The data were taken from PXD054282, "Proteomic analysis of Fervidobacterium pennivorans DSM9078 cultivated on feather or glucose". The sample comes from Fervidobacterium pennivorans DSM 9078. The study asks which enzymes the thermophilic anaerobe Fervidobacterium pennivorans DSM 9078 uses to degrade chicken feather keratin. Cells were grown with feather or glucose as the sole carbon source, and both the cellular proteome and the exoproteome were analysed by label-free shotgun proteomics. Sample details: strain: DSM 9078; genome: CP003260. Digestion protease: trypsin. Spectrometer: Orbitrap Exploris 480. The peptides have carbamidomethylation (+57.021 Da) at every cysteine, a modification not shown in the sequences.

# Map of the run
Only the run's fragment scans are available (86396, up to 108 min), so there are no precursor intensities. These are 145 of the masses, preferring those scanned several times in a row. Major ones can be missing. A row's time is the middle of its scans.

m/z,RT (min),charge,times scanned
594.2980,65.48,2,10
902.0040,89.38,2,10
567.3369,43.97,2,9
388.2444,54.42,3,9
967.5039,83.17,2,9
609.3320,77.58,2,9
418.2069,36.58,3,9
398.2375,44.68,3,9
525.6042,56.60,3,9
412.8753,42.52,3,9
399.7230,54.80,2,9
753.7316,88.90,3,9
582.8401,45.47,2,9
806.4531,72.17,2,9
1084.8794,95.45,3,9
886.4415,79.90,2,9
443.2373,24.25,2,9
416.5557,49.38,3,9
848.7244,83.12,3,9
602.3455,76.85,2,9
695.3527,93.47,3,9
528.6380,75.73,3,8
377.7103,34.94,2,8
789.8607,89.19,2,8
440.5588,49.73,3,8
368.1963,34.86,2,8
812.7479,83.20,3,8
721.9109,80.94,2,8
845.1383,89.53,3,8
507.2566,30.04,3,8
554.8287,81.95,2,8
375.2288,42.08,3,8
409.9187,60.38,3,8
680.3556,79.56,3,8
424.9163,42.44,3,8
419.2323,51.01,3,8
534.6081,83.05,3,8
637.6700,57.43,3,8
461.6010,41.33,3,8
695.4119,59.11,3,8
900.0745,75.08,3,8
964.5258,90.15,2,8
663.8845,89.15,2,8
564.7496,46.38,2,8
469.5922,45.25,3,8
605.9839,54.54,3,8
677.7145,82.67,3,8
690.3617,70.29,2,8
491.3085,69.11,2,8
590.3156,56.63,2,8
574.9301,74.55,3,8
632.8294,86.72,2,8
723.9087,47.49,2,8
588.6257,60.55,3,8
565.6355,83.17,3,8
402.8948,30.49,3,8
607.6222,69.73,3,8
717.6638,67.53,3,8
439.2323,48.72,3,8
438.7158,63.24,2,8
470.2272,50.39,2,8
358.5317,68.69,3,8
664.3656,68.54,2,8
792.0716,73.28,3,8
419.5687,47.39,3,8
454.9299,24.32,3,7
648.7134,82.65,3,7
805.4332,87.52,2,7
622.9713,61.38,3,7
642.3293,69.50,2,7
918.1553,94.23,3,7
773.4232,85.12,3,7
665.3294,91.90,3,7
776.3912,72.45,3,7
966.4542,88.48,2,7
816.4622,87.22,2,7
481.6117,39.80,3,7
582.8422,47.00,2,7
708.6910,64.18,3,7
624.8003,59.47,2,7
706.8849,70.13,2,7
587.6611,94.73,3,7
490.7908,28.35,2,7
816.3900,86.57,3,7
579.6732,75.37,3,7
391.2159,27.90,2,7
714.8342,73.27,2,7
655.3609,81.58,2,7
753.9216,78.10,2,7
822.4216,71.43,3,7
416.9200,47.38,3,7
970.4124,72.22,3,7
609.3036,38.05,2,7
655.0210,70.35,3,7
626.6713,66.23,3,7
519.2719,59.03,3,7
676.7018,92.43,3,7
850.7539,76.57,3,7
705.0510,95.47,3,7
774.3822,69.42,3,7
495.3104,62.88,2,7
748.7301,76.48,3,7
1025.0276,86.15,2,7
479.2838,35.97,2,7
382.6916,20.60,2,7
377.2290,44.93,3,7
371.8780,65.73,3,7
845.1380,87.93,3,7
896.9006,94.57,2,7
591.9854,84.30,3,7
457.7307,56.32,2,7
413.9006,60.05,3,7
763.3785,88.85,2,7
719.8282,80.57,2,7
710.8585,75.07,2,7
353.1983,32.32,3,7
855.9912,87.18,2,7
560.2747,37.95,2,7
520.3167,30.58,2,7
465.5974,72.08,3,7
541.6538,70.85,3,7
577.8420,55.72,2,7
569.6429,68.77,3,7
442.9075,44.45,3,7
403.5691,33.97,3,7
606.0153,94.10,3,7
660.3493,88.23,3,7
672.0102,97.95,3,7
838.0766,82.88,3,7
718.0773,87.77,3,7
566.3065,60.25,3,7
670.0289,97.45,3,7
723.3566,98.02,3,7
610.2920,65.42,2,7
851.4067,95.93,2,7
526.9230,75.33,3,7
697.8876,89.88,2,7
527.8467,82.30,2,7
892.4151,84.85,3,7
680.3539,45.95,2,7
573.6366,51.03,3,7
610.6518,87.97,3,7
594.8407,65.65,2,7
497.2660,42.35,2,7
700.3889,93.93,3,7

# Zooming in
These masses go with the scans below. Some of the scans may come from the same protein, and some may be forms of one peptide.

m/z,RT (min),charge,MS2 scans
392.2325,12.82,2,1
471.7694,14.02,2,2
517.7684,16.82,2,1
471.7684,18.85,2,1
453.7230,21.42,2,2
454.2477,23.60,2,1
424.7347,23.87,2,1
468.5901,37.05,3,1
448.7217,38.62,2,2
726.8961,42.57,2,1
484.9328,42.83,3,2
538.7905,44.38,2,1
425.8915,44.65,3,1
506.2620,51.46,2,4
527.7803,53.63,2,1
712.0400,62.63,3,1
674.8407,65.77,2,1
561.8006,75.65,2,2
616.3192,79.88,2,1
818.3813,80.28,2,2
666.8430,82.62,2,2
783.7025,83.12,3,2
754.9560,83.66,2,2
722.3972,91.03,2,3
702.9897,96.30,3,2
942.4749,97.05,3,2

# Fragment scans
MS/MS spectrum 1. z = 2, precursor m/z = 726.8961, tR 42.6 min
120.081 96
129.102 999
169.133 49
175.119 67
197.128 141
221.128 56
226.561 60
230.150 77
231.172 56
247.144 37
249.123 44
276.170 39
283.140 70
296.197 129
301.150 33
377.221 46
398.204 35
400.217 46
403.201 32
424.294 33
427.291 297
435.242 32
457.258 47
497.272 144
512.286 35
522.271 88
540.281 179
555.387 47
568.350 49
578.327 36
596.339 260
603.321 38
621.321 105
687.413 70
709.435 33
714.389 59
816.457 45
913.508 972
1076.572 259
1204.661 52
Peak identities:
mz,ion
120.081,Imm-F
175.119,y1
221.128,a2
230.150,internal-TK
249.123,b2
377.221,b3
400.217,y7-NH3²⁺
457.258,y8²⁺
512.286,a4
522.271,b4-H2O
540.281,b4
687.413,y6
816.457,y7
913.508,y8
1076.572,y9
1204.661,y10
Possible identities:
  FTKYPEASQIIR (near certain)
Source protein: Carbohydrate ABC transporter substrate-binding protein, CUT1 family (Ferpe_1239, H9UCT4)

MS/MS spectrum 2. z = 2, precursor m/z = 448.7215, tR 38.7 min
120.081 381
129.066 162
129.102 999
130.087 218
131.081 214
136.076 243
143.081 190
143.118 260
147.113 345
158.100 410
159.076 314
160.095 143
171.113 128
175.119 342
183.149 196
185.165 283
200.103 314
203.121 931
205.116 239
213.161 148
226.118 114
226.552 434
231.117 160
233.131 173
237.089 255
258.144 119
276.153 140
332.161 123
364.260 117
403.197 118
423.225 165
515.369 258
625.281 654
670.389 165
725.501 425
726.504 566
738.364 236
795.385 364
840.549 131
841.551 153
Peak identities:
mz,ion
120.081,Imm-F
129.102,y1-H2O
130.087,y1-NH3
131.081,a2
147.113,y1
159.076,b2
258.144,y2-H2O
276.153,y2
423.225,y3
625.281,y5
738.364,y6
795.385,y7
Possible identities:
  TGISDFEK (near certain)
Source protein: Carbohydrate ABC transporter substrate-binding protein, CUT1 family (Ferpe_1239, H9UCT4)

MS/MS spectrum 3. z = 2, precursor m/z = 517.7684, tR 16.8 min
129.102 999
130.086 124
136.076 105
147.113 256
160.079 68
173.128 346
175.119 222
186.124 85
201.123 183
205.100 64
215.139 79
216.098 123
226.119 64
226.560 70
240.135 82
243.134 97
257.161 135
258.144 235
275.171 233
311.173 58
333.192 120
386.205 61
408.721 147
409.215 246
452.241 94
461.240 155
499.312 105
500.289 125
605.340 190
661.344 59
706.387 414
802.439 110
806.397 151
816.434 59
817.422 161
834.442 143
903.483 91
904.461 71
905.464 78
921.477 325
Peak identities:
mz,ion
129.102,y1-H2O
130.086,y1-NH3
147.113,y1
205.100,a2
452.241,y8²⁺
802.439,y7
903.483,y8
Possible identities:
  MTAEEAVRK (likely)
Source protein: Carbohydrate ABC transporter substrate-binding protein, CUT1 family (Ferpe_1239, H9UCT4), if the peptide is right

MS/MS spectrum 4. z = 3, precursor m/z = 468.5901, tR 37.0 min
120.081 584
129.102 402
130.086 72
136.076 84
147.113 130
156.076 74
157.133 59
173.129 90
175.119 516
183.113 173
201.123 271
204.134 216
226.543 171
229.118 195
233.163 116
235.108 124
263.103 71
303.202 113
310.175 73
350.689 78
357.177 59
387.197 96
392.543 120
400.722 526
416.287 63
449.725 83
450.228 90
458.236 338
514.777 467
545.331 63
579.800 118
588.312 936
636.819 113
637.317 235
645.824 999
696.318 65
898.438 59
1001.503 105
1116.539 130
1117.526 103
Peak identities:
mz,ion
129.102,y1-H2O
130.086,y1-NH3
147.113,y1
204.134,y2
303.202,y3
416.287,y4
545.331,y5
Possible identities:
  KMKDELNELVGK (very likely)
Source protein: Carbohydrate ABC transporter substrate-binding protein, CUT1 family (Ferpe_1239, H9UCT4)

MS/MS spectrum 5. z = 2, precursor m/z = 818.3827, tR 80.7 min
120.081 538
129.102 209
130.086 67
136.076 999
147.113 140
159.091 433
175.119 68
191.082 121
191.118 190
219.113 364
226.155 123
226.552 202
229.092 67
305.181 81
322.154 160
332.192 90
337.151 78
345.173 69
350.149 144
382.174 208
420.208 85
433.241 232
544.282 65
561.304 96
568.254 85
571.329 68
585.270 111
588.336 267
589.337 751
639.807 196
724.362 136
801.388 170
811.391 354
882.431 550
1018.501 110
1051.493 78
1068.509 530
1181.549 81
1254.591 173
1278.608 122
Peak identities:
mz,ion
120.081,Imm-F
129.102,y1-H2O
130.086,y1-NH3
136.076,Imm-Y
147.113,y1
159.091,Imm-W
191.118,a2
219.113,b2
322.154,internal-YW-CO
332.192,y3
350.149,internal-YW
382.174,b3
433.241,y4
561.304,y5
568.254,b4
724.362,y6
811.391,y7
882.431,y8
1051.493,y9-NH3
1068.509,y9
1254.591,y10
Possible identities:
  FAYWWASYQTGQK (near certain)
Source protein: Carbohydrate ABC transporter substrate-binding protein, CUT1 family (Ferpe_1239, H9UCT4)

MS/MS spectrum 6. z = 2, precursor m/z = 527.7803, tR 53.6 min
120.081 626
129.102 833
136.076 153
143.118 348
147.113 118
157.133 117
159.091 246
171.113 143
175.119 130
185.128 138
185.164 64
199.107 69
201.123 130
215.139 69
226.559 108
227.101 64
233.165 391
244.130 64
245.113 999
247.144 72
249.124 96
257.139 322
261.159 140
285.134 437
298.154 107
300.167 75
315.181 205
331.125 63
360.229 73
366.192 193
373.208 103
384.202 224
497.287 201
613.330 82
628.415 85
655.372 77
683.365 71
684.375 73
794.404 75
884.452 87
Peak identities:
mz,ion
120.081,Imm-F
129.102,y1-H2O
136.076,Imm-Y
143.118,a2
147.113,y1
171.113,b2
684.375,y5
884.452,y7
Possible identities:
  AVEAINFYK (toss-up)
Source protein: Carbohydrate ABC transporter substrate-binding protein, CUT1 family (Ferpe_1239, H9UCT4), if the peptide is right

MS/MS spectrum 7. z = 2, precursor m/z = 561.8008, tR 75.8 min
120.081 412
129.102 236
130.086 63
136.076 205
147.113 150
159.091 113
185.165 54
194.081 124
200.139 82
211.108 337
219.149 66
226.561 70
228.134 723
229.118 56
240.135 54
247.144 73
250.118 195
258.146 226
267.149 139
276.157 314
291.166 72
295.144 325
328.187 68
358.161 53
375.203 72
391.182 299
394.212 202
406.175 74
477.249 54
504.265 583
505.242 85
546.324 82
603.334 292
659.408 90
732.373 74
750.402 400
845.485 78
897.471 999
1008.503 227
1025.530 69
Peak identities:
mz,ion
129.102,y1-H2O
130.086,y1-NH3
136.076,Imm-Y
147.113,y1
159.091,Imm-W
250.118,a2
291.166,y3
546.324,y6
659.408,y7
845.485,y8
Possible identities:
  NYWLAAISGK (very likely)
Source protein: Carbohydrate ABC transporter substrate-binding protein, CUT1 family (Ferpe_1239, H9UCT4)

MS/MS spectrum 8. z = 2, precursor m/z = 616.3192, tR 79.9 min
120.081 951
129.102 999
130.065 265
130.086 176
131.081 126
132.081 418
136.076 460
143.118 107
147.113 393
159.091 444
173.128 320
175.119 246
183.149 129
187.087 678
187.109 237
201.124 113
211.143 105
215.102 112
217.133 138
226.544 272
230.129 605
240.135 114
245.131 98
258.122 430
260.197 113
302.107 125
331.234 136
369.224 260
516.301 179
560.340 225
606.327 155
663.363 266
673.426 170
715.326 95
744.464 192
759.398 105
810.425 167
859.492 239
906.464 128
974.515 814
Peak identities:
mz,ion
129.102,y1-H2O
130.086,y1-NH3
147.113,y1
159.091,Imm-W
230.129,a2
258.122,b2
260.197,y2
331.234,y3
560.340,y5
673.426,y6
744.464,y7
859.492,y8
974.515,y9
Possible identities:
  AWDDALTQALK (near certain)
Source protein: Carbohydrate ABC transporter substrate-binding protein, CUT1 family (Ferpe_1239, H9UCT4)

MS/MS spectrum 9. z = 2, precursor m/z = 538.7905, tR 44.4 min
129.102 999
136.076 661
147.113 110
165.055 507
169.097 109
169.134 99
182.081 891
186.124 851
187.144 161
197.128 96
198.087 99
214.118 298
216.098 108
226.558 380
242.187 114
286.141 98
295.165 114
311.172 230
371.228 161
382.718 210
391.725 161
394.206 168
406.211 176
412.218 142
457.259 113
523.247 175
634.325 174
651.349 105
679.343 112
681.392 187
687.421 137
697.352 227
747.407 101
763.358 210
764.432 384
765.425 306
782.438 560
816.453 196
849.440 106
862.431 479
Against scan 1, this peptide measures about 376.21 Da lighter. The peaks in common include that scan's y6, y7 and y8²⁺.
Peak identities:
mz,ion
136.076,Imm-Y
457.259,y8²⁺
687.421,y6
816.453,y7
Possible identities:
  YPEASQIIR (likely)
Source protein: Carbohydrate ABC transporter substrate-binding protein, CUT1 family (Ferpe_1239, H9UCT4), if the peptide is right

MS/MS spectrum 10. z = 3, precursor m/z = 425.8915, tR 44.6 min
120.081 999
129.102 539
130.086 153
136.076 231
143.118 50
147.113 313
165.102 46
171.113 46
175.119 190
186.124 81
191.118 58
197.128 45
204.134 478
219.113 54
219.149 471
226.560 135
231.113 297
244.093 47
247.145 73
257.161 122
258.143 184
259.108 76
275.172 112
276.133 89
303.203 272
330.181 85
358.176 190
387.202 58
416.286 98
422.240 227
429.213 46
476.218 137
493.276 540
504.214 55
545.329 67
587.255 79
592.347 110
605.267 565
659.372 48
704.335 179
Against scan 4, this peptide measures about 128.10 Da lighter. Recurring here: scan 4's y1, y2, y3, y4 and y5.
Peak identities:
mz,ion
129.102,y1-H2O
130.086,y1-NH3
147.113,y1
186.124,y2-H2O
204.134,y2
303.203,y3
416.286,y4
476.218,a4
504.214,b4
545.329,y5
659.372,y6
Possible identities:
  MKDELNELVGK (near certain)
Source protein: Carbohydrate ABC transporter substrate-binding protein, CUT1 family (Ferpe_1239, H9UCT4)

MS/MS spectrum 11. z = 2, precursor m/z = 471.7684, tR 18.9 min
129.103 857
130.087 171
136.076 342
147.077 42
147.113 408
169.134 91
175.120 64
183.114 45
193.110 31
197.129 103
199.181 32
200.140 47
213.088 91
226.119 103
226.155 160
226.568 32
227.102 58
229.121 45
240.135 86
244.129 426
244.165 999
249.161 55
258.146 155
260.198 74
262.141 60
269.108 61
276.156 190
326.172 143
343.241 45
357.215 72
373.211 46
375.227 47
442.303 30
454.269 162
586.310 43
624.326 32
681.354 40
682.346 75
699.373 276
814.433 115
Peak identities:
mz,ion
129.103,y1-H2O
130.087,y1-NH3
147.113,y1
213.088,internal-DP
226.119,b2-H2O
226.155,y2-H2O
227.102,b2-NH3
229.121,internal-DL
244.129,b2
244.165,y2
357.215,b3
586.310,y5
681.354,b6-H2O
682.346,b6-NH3
699.373,b6
814.433,y7
Possible identities:
  KDLINDPK (likely)
Source protein: Carbohydrate ABC transporter substrate-binding protein, CUT1 family (Ferpe_1239, H9UCT4), if the peptide is right

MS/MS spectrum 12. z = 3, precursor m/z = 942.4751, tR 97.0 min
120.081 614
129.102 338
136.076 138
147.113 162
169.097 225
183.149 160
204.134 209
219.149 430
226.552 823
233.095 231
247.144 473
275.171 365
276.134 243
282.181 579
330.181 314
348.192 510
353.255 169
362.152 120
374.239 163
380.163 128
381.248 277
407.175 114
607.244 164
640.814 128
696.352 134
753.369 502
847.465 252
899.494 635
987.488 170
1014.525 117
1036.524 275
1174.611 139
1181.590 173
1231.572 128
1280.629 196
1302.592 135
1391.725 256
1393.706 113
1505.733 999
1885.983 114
Peak identities:
mz,ion
120.081,Imm-F
129.102,y1-H2O
147.113,y1
169.097,internal-PA
204.134,y2
219.149,a2
233.095,internal-TM
247.144,b2
275.171,y3
276.134,internal-FQ
282.181,internal-PAL
330.181,b3-H2O
348.192,b3
362.152,internal-FTM-H2O
374.239,y4
380.163,internal-FTM
381.248,internal-PALV
407.175,internal-MFQ
607.244,internal-PQHED
640.814,y12²⁺
753.369,y14²⁺
899.494,y9
1014.525,y10
1036.524,y19²⁺
1280.629,y12
1505.733,y14
1885.983,y18
Possible identities:
  VFTMFQWPALVPQHEDPNNSLVAGK (near certain)
Source protein: Carbohydrate ABC transporter substrate-binding protein, CUT1 family (Ferpe_1239, H9UCT4)

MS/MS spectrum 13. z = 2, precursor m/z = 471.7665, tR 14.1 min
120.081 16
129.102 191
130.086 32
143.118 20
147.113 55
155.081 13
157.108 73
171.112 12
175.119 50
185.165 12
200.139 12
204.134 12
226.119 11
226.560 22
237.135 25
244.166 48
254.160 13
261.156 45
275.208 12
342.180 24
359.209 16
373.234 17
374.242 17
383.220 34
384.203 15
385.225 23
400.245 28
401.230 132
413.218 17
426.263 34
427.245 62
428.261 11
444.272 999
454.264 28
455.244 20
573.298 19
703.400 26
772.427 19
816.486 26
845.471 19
Peak identities:
mz,ion
129.102,y1-H2O
130.086,y1-NH3
147.113,y1
226.119,b2-H2O
244.166,y2
Possible identities:
  KDLINDPK (long shot)
Source protein: Carbohydrate ABC transporter substrate-binding protein, CUT1 family (Ferpe_1239, H9UCT4), if the peptide is right

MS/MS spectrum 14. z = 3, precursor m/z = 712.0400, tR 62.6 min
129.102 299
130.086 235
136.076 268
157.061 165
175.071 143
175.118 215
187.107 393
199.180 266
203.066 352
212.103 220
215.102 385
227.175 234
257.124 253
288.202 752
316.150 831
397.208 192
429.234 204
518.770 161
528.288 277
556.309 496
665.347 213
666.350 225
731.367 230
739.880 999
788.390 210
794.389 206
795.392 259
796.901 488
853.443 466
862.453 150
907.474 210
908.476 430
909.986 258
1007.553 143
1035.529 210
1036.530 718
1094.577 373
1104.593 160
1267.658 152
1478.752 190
Peak identities:
mz,ion
129.102,y1-H2O
130.086,y1-NH3
136.076,Imm-Y
175.071,a2
199.180,internal-LL-CO
203.066,b2
212.103,internal-NP
227.175,internal-LL
316.150,b3
429.234,b4
528.288,internal-NKER
731.367,y11-NH3²⁺
739.880,y11²⁺
788.390,y12-NH3²⁺
796.901,y12²⁺
853.443,y13²⁺
862.453,y6
909.986,y14²⁺
1104.593,y8
1267.658,y9
1478.752,y11
Possible identities:
  SDLLLNPNYNKERPWFK (near certain)
Source protein: Carbohydrate ABC transporter substrate-binding protein, CUT1 family (Ferpe_1239, H9UCT4)

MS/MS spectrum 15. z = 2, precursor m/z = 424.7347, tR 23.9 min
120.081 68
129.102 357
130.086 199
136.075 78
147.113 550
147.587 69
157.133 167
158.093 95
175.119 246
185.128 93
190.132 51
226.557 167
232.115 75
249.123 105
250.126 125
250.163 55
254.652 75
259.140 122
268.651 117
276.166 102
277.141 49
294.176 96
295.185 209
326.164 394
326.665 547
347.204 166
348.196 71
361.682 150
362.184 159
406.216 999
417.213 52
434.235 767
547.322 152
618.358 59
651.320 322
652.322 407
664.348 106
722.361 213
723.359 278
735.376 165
Peak identities:
mz,ion
120.081,Imm-F
129.102,y1-H2O
130.086,y1-NH3
147.113,y1
157.133,a2
185.128,b2
664.348,y6
735.376,y7
Possible identities:
  IAAFNQGK (very likely)
Source protein: Carbohydrate ABC transporter substrate-binding protein, CUT1 family (Ferpe_1239, H9UCT4)
Looks chimeric with: HRIEDALSATR [z=3] - y1 175.119, y2 276.166, y3 347.204, y4 434.235, y5 547.322, y6 618.358, b5 651.320, b6 722.361

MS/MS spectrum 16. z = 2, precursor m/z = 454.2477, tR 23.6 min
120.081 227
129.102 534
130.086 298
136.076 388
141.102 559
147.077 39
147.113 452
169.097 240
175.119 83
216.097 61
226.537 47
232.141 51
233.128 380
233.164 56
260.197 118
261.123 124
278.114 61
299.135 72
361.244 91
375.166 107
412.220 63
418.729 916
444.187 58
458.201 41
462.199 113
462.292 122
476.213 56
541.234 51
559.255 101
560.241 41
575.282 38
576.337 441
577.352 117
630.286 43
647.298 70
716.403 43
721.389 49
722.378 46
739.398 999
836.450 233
Peak identities:
mz,ion
129.102,y1-H2O
130.086,y1-NH3
136.076,Imm-Y
141.102,a2
147.113,y1
169.097,b2
216.097,internal-NT
233.128,internal-PY-CO
260.197,y2
261.123,internal-PY
278.114,internal-YN
361.244,y3
375.166,internal-PYN
418.729,y7²⁺
462.292,y4
476.213,internal-PYNT
576.337,y5
630.286,b6-H2O
721.389,y6-H2O
722.378,y6-NH3
739.398,y6
836.450,y7
Possible identities:
  APYNTTIK (near certain)
Source protein: Carbohydrate ABC transporter substrate-binding protein, CUT1 family (Ferpe_1239, H9UCT4)

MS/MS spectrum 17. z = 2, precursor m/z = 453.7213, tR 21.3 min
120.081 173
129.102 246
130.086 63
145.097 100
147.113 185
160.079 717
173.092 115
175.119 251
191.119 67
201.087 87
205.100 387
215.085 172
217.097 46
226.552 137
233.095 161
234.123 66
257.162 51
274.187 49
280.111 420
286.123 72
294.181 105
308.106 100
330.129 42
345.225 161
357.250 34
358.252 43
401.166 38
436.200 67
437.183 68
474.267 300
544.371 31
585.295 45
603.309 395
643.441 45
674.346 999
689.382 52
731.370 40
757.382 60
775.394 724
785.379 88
Peak identities:
mz,ion
145.097,internal-TA-CO
173.092,internal-TA
175.119,y1
201.087,internal-AE
205.100,a2
215.085,b2-H2O
233.095,b2
257.162,y2-NH3
274.187,y2
286.123,b3-H2O
330.129,internal-AEE
345.225,y3
401.166,internal-AEEA
474.267,y4
585.295,y5-H2O
603.309,y5
674.346,y6
757.382,y7-H2O
775.394,y7
Possible identities:
  MTAEEAVR (near certain)
Source protein: Carbohydrate ABC transporter substrate-binding protein, CUT1 family (Ferpe_1239, H9UCT4)

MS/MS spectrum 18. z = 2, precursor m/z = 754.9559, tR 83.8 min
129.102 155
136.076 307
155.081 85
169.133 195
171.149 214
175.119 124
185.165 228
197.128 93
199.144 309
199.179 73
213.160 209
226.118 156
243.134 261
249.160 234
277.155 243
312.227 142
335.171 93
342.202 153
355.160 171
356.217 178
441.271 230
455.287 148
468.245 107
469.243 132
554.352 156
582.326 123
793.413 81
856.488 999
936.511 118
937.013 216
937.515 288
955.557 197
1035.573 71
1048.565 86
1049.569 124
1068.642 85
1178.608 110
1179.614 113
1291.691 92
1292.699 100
Peak identities:
mz,ion
129.102,y1-H2O
171.149,a2
199.144,b2
312.227,b3
342.202,internal-VLE
356.217,internal-LEL
441.271,b4
455.287,internal-VLEL
469.243,internal-PSGNL
554.352,b5
582.326,internal-PSGNLL
856.488,y8
955.557,y9
1068.642,y10
Possible identities:
  VVLELVPSGNLLQK (very likely)
Source protein: Carbohydrate ABC transporter substrate-binding protein, CUT1 family (Ferpe_1239, H9UCT4)

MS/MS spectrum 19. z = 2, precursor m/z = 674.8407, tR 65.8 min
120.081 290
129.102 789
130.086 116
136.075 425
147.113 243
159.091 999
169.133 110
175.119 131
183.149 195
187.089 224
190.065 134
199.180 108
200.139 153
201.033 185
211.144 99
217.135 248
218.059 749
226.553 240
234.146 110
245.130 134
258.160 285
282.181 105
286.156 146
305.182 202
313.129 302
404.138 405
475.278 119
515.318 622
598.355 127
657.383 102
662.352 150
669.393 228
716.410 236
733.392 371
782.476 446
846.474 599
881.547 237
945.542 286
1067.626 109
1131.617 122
Peak identities:
mz,ion
129.102,y1-H2O
130.086,y1-NH3
147.113,y1
159.091,Imm-W
183.149,internal-PI-CO
190.065,a2
211.144,internal-PI
218.059,b2
234.146,y2
258.160,internal-WV-CO
282.181,internal-PIA
286.156,internal-WV
305.182,y3
404.138,b3
515.318,y5
598.355,y6-CH4SO
662.352,y6
669.393,y7-CH4SO
733.392,y7
782.476,y8-CH4SO
846.474,y8
881.547,y9-CH4SO
945.542,y9
1067.626,y10-CH4SO
1131.617,y10
Possible identities:
  GCWVLAM(ox)PIASK (near certain)
Source protein: Carbohydrate ABC transporter substrate-binding protein, CUT1 family (Ferpe_1239, H9UCT4)

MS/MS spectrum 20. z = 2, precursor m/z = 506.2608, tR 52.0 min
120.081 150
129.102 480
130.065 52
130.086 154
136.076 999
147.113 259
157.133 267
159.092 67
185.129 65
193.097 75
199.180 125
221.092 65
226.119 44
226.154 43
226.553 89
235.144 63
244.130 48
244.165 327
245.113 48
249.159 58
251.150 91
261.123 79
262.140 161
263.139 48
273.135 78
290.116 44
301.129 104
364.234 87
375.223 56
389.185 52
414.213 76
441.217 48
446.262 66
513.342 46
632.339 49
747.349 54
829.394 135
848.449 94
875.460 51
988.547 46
Peak identities:
mz,ion
129.102,y1-H2O
130.086,y1-NH3
136.076,Imm-Y
147.113,y1
193.097,a2
221.092,b2
226.154,y2-H2O
244.165,y2
513.342,y5
848.449,y8
Possible identities:
  YGYDLGVPK (near certain)
Source protein: Carbohydrate ABC transporter substrate-binding protein, CUT1 family (Ferpe_1239, H9UCT4)
Looks chimeric with: ILHYIKDWAIDK [z=3] - y2 262.140, b3 364.234, y3 375.223, y4 446.262, y5 632.339, y7 875.460, y8 988.547

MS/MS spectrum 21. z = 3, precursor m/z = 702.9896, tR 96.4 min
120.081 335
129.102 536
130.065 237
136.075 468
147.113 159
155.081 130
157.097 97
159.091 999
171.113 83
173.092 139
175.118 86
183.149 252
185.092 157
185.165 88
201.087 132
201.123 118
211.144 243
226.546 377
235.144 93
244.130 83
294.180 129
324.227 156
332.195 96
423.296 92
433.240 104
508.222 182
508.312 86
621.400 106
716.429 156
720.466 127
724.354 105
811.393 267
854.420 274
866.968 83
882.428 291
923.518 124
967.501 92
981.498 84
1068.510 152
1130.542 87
Compared with scan 5, the neutral mass is about 471.20 Da heavier. The peaks in common include that scan's y1, y3, y4, y6, y7, y8 and y9.
Peak identities:
mz,ion
120.081,Imm-F
129.102,y1-H2O
136.075,Imm-Y
147.113,y1
159.091,Imm-W
173.092,a2
201.087,b2
244.130,a3
332.195,y3
433.240,y4
508.222,internal-WASY
724.354,y6
811.393,y7
882.428,y8
1068.510,y9
Possible identities:
  EAAAEFAYWWASYQTGQK (very likely)
Source protein: Carbohydrate ABC transporter substrate-binding protein, CUT1 family (Ferpe_1239, H9UCT4)

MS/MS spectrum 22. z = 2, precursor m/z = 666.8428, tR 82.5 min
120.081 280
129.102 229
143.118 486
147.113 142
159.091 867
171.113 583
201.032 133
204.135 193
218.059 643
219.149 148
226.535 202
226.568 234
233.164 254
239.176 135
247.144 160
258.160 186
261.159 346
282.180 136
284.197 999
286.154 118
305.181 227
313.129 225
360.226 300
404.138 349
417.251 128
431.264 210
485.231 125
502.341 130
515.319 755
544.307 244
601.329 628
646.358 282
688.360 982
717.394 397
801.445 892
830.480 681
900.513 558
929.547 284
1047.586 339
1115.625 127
Against scan 19, the neutral mass is about 16.00 Da lighter. The peaks in common include that scan's b2, b3, y1, y3 and y5. Shifted by that mass: scan 19's y6 to 646.358, y7 to 717.394, y8 to 830.480, y9 to 929.547, y10 to 1115.625.
Peak identities:
mz,ion
129.102,y1-H2O
147.113,y1
159.091,Imm-W
218.059,b2
282.180,internal-PIA
284.197,internal-VLA
305.181,y3
404.138,b3
515.319,y5
646.358,y6
717.394,y7
830.480,y8
929.547,y9
1115.625,y10
Possible identities:
  GCWVLAMPIASK (near certain)
Source protein: Carbohydrate ABC transporter substrate-binding protein, CUT1 family (Ferpe_1239, H9UCT4)

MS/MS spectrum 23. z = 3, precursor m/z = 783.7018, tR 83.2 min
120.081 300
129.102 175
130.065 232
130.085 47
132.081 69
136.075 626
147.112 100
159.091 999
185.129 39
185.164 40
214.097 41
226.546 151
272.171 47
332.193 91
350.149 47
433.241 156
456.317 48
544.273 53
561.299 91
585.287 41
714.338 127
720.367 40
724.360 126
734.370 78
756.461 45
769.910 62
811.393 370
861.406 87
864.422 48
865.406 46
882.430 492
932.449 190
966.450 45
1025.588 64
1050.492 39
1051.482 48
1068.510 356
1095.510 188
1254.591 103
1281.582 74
Against scan 21, the neutral mass is about 242.14 Da heavier. The peaks in common include scan 21's y1, y3, y4, y6, y7, y8 and y9.
Peak identities:
mz,ion
120.081,Imm-F
129.102,y1-H2O
130.085,y1-NH3
136.075,Imm-Y
147.112,y1
159.091,Imm-W
332.193,y3
350.149,internal-YW
433.241,y4
544.273,y5-NH3
561.299,y5
714.338,b7
724.360,y6
811.393,y7
861.406,b8
864.422,y8-H2O
865.406,y8-NH3
882.430,y8
932.449,b9
1050.492,y9-H2O
1051.482,y9-NH3
1068.510,y9
1095.510,b10
1254.591,y10
1281.582,b11
Possible identities:
  NKEAAAEFAYWWASYQTGQK (near certain)
Source protein: Carbohydrate ABC transporter substrate-binding protein, CUT1 family (Ferpe_1239, H9UCT4)

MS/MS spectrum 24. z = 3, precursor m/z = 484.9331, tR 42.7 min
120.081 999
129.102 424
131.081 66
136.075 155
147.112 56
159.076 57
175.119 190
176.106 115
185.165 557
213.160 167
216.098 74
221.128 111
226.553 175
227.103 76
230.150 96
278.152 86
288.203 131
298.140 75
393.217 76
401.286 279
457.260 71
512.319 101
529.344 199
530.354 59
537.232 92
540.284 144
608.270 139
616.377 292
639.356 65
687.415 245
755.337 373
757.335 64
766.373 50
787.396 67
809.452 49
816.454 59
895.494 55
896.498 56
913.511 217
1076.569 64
The same neutral mass as scan 1, at another charge and at about the same time. The peaks in common include scan 1's b4, y1, y6, y7, y8, y8²⁺ and y9.
Peak identities:
mz,ion
120.081,Imm-F
131.081,internal-AS-CO
136.075,Imm-Y
159.076,internal-AS
175.119,y1
216.098,internal-SQ
221.128,a2
227.103,internal-PE
230.150,internal-TK
288.203,y2
298.140,internal-PEA
401.286,y3
457.260,y8²⁺
512.319,y4-NH3
529.344,y4
540.284,b4
616.377,y5
687.415,y6
766.373,b6
816.454,y7
895.494,y8-H2O
896.498,y8-H2O M+1
913.511,y8
1076.569,y9
Possible identities:
  FTKYPEASQIIR (near certain)
Source protein: Carbohydrate ABC transporter substrate-binding protein, CUT1 family (Ferpe_1239, H9UCT4)

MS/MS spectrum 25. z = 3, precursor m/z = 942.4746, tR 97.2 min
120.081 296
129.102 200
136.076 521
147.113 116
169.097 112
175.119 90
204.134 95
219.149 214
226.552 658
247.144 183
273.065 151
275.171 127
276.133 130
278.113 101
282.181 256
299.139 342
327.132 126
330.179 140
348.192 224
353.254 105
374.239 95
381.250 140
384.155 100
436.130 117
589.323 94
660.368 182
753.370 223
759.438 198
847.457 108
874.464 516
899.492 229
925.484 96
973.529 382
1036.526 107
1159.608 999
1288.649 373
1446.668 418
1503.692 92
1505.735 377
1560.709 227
The same precursor as scan 12 and at about the same time. Recurring here: scan 12's y1, y2, y3, y4, y9, y14, y14²⁺ and y19²⁺.
Peak identities:
mz,ion
120.081,Imm-F
129.102,y1-H2O
147.113,y1
204.134,y2
219.149,a2
247.144,b2
275.171,y3
282.181,internal-PAL
327.132,internal-DPN
330.179,b3-H2O
348.192,b3
374.239,y4
381.250,internal-PALV
753.370,y14²⁺
899.492,y9
1036.526,y19²⁺
1505.735,y14
Possible identities:
  VFTMFQWPALVPQHEDPNNSLVAGK (very likely)
Source protein: Carbohydrate ABC transporter substrate-binding protein, CUT1 family (Ferpe_1239, H9UCT4)

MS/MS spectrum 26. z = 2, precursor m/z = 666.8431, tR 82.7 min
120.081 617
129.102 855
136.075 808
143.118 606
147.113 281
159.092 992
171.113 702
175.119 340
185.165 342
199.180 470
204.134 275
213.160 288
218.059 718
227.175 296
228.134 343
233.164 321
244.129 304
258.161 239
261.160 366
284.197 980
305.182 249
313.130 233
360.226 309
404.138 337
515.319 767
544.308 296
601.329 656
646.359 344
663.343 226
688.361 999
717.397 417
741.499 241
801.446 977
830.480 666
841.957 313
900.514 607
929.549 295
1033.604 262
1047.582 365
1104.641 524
The same precursor as scan 22 and at about the same time. Recurring here: that scan's b3, y1, y3, y5, y6, y7, y8 and y9.
Peak identities:
mz,ion
129.102,y1-H2O
147.113,y1
159.092,Imm-W
218.059,b2
284.197,internal-VLA
305.182,y3
404.138,b3
515.319,y5
646.359,y6
717.397,y7
830.480,y8
929.549,y9
Possible identities:
  GCWVLAMPIASK (near certain)
Source protein: Carbohydrate ABC transporter substrate-binding protein, CUT1 family (Ferpe_1239, H9UCT4)

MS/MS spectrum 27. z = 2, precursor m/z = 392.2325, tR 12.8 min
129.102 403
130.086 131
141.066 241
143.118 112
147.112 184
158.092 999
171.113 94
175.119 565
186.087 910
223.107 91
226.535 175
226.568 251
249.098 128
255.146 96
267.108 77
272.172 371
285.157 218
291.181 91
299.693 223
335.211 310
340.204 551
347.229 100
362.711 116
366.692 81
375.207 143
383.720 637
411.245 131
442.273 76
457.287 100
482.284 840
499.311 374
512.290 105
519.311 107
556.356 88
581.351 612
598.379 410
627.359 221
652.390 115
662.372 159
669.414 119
Peak identities:
mz,ion
143.118,internal-AV-CO
158.092,a2
171.113,internal-AV
175.119,y1
186.087,b2
255.146,y2-NH3
272.172,y2
285.157,b3
291.181,y5-NH3²⁺
299.693,y5²⁺
335.211,y6²⁺
383.720,precursor-NH3²⁺
411.245,y3-NH3
482.284,y4-NH3
499.311,y4
512.290,b5
581.351,y5-NH3
598.379,y5
652.390,y6-NH3
669.414,y6
Possible identities:
  NAVARPR (near certain)
Source protein: Carbohydrate ABC transporter substrate-binding protein, CUT1 family (Ferpe_1239, H9UCT4)

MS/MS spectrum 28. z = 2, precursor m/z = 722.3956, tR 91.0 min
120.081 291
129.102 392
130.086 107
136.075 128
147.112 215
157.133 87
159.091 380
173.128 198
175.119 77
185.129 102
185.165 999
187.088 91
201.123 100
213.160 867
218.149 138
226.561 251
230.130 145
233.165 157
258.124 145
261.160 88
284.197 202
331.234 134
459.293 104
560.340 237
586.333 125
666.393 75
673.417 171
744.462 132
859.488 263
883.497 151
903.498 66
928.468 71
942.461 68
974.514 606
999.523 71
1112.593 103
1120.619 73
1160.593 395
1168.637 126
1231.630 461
Compared with scan 8, this peptide measures about 212.15 Da heavier. Recurring here: scan 8's y1, y3, y5, y7, y8 and y9.
Peak identities:
mz,ion
129.102,y1-H2O
130.086,y1-NH3
147.112,y1
157.133,internal-LA-CO
159.091,Imm-W
185.129,internal-LA
185.165,a2
213.160,b2
230.130,internal-AW-CO
258.124,internal-AW
284.197,b3
331.234,y3
459.293,y4
560.340,y5
744.462,y7
859.488,y8
974.514,y9
1160.593,y10
1231.630,y11
Possible identities:
  VLAWDDALTQALK (near certain)
Source protein: Carbohydrate ABC transporter substrate-binding protein, CUT1 family (Ferpe_1239, H9UCT4)

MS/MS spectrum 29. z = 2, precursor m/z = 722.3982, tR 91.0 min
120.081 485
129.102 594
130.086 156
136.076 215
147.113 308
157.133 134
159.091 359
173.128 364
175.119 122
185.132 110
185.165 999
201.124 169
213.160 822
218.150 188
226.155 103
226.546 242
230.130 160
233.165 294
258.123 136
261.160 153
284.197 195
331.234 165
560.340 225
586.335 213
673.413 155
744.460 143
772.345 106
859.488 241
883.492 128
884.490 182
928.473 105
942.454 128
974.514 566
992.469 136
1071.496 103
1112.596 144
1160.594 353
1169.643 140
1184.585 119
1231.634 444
Same precursor as scan 28 and at about the same time. Shared peaks include scan 28's y1, y3, y5, y7, y8, y9, y10 and y11.
Peak identities:
mz,ion
129.102,y1-H2O
130.086,y1-NH3
147.113,y1
159.091,Imm-W
185.165,a2
213.160,b2
230.130,internal-AW-CO
258.123,internal-AW
284.197,b3
331.234,y3
560.340,y5
744.460,y7
859.488,y8
974.514,y9
1160.594,y10
1184.585,b11
1231.634,y11
Possible identities:
  VLAWDDALTQALK (near certain)
Source protein: Carbohydrate ABC transporter substrate-binding protein, CUT1 family (Ferpe_1239, H9UCT4)

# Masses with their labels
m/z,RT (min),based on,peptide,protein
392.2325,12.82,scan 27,NAVARPR,"Carbohydrate ABC transporter substrate-binding protein, CUT1 family (H9UCT4)"
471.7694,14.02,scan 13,KDLINDPK (only a guess),"Carbohydrate ABC transporter substrate-binding protein, CUT1 family (H9UCT4), if the peptide is right"
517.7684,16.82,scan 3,MTAEEAVRK (uncertain),"Carbohydrate ABC transporter substrate-binding protein, CUT1 family (H9UCT4), if the peptide is right"
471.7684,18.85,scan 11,KDLINDPK (uncertain),"Carbohydrate ABC transporter substrate-binding protein, CUT1 family (H9UCT4), if the peptide is right"
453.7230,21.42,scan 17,MTAEEAVR,"Carbohydrate ABC transporter substrate-binding protein, CUT1 family (H9UCT4)"
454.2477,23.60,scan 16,APYNTTIK,"Carbohydrate ABC transporter substrate-binding protein, CUT1 family (H9UCT4)"
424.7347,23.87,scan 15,IAAFNQGK,"Carbohydrate ABC transporter substrate-binding protein, CUT1 family (H9UCT4)"
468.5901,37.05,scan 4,KMKDELNELVGK,"Carbohydrate ABC transporter substrate-binding protein, CUT1 family (H9UCT4)"
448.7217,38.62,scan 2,TGISDFEK,"Carbohydrate ABC transporter substrate-binding protein, CUT1 family (H9UCT4)"
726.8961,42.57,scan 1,FTKYPEASQIIR,"Carbohydrate ABC transporter substrate-binding protein, CUT1 family (H9UCT4)"
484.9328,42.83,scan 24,FTKYPEASQIIR,"Carbohydrate ABC transporter substrate-binding protein, CUT1 family (H9UCT4)"
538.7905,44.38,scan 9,YPEASQIIR (uncertain),"Carbohydrate ABC transporter substrate-binding protein, CUT1 family (H9UCT4), if the peptide is right"
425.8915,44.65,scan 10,MKDELNELVGK,"Carbohydrate ABC transporter substrate-binding protein, CUT1 family (H9UCT4)"
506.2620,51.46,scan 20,YGYDLGVPK,"Carbohydrate ABC transporter substrate-binding protein, CUT1 family (H9UCT4)"
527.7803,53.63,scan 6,AVEAINFYK (only a guess),"Carbohydrate ABC transporter substrate-binding protein, CUT1 family (H9UCT4), if the peptide is right"
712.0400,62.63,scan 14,SDLLLNPNYNKERPWFK,"Carbohydrate ABC transporter substrate-binding protein, CUT1 family (H9UCT4)"
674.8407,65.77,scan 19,GCWVLAM(ox)PIASK,"Carbohydrate ABC transporter substrate-binding protein, CUT1 family (H9UCT4)"
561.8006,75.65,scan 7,NYWLAAISGK,"Carbohydrate ABC transporter substrate-binding protein, CUT1 family (H9UCT4)"
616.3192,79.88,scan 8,AWDDALTQALK,"Carbohydrate ABC transporter substrate-binding protein, CUT1 family (H9UCT4)"
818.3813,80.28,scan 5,FAYWWASYQTGQK,"Carbohydrate ABC transporter substrate-binding protein, CUT1 family (H9UCT4)"
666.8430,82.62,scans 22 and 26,GCWVLAMPIASK,"Carbohydrate ABC transporter substrate-binding protein, CUT1 family (H9UCT4)"
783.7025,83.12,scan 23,NKEAAAEFAYWWASYQTGQK,"Carbohydrate ABC transporter substrate-binding protein, CUT1 family (H9UCT4)"
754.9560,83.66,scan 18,VVLELVPSGNLLQK,"Carbohydrate ABC transporter substrate-binding protein, CUT1 family (H9UCT4)"
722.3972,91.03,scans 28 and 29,VLAWDDALTQALK,"Carbohydrate ABC transporter substrate-binding protein, CUT1 family (H9UCT4)"
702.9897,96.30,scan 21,EAAAEFAYWWASYQTGQK,"Carbohydrate ABC transporter substrate-binding protein, CUT1 family (H9UCT4)"
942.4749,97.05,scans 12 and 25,VFTMFQWPALVPQHEDPNNSLVAGK,"Carbohydrate ABC transporter substrate-binding protein, CUT1 family (H9UCT4)"

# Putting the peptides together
- Scans 1, 2, 4, 5, 7, 8, 10, 12, 14, 15, 16, 17, 18, 19, 20, 21, 22, 23, 24, 25, 26, 27, 28 and 29: 19 peptides of Carbohydrate ABC transporter substrate-binding protein, CUT1 family (Ferpe_1239, H9UCT4). These scans cover residues 20-48, 54-67, 162-170, 259-291, 309-340, 351-367 and 375-423 of its 423 residues. Scans 3, 6, 9, 11 and 13 may belong here too.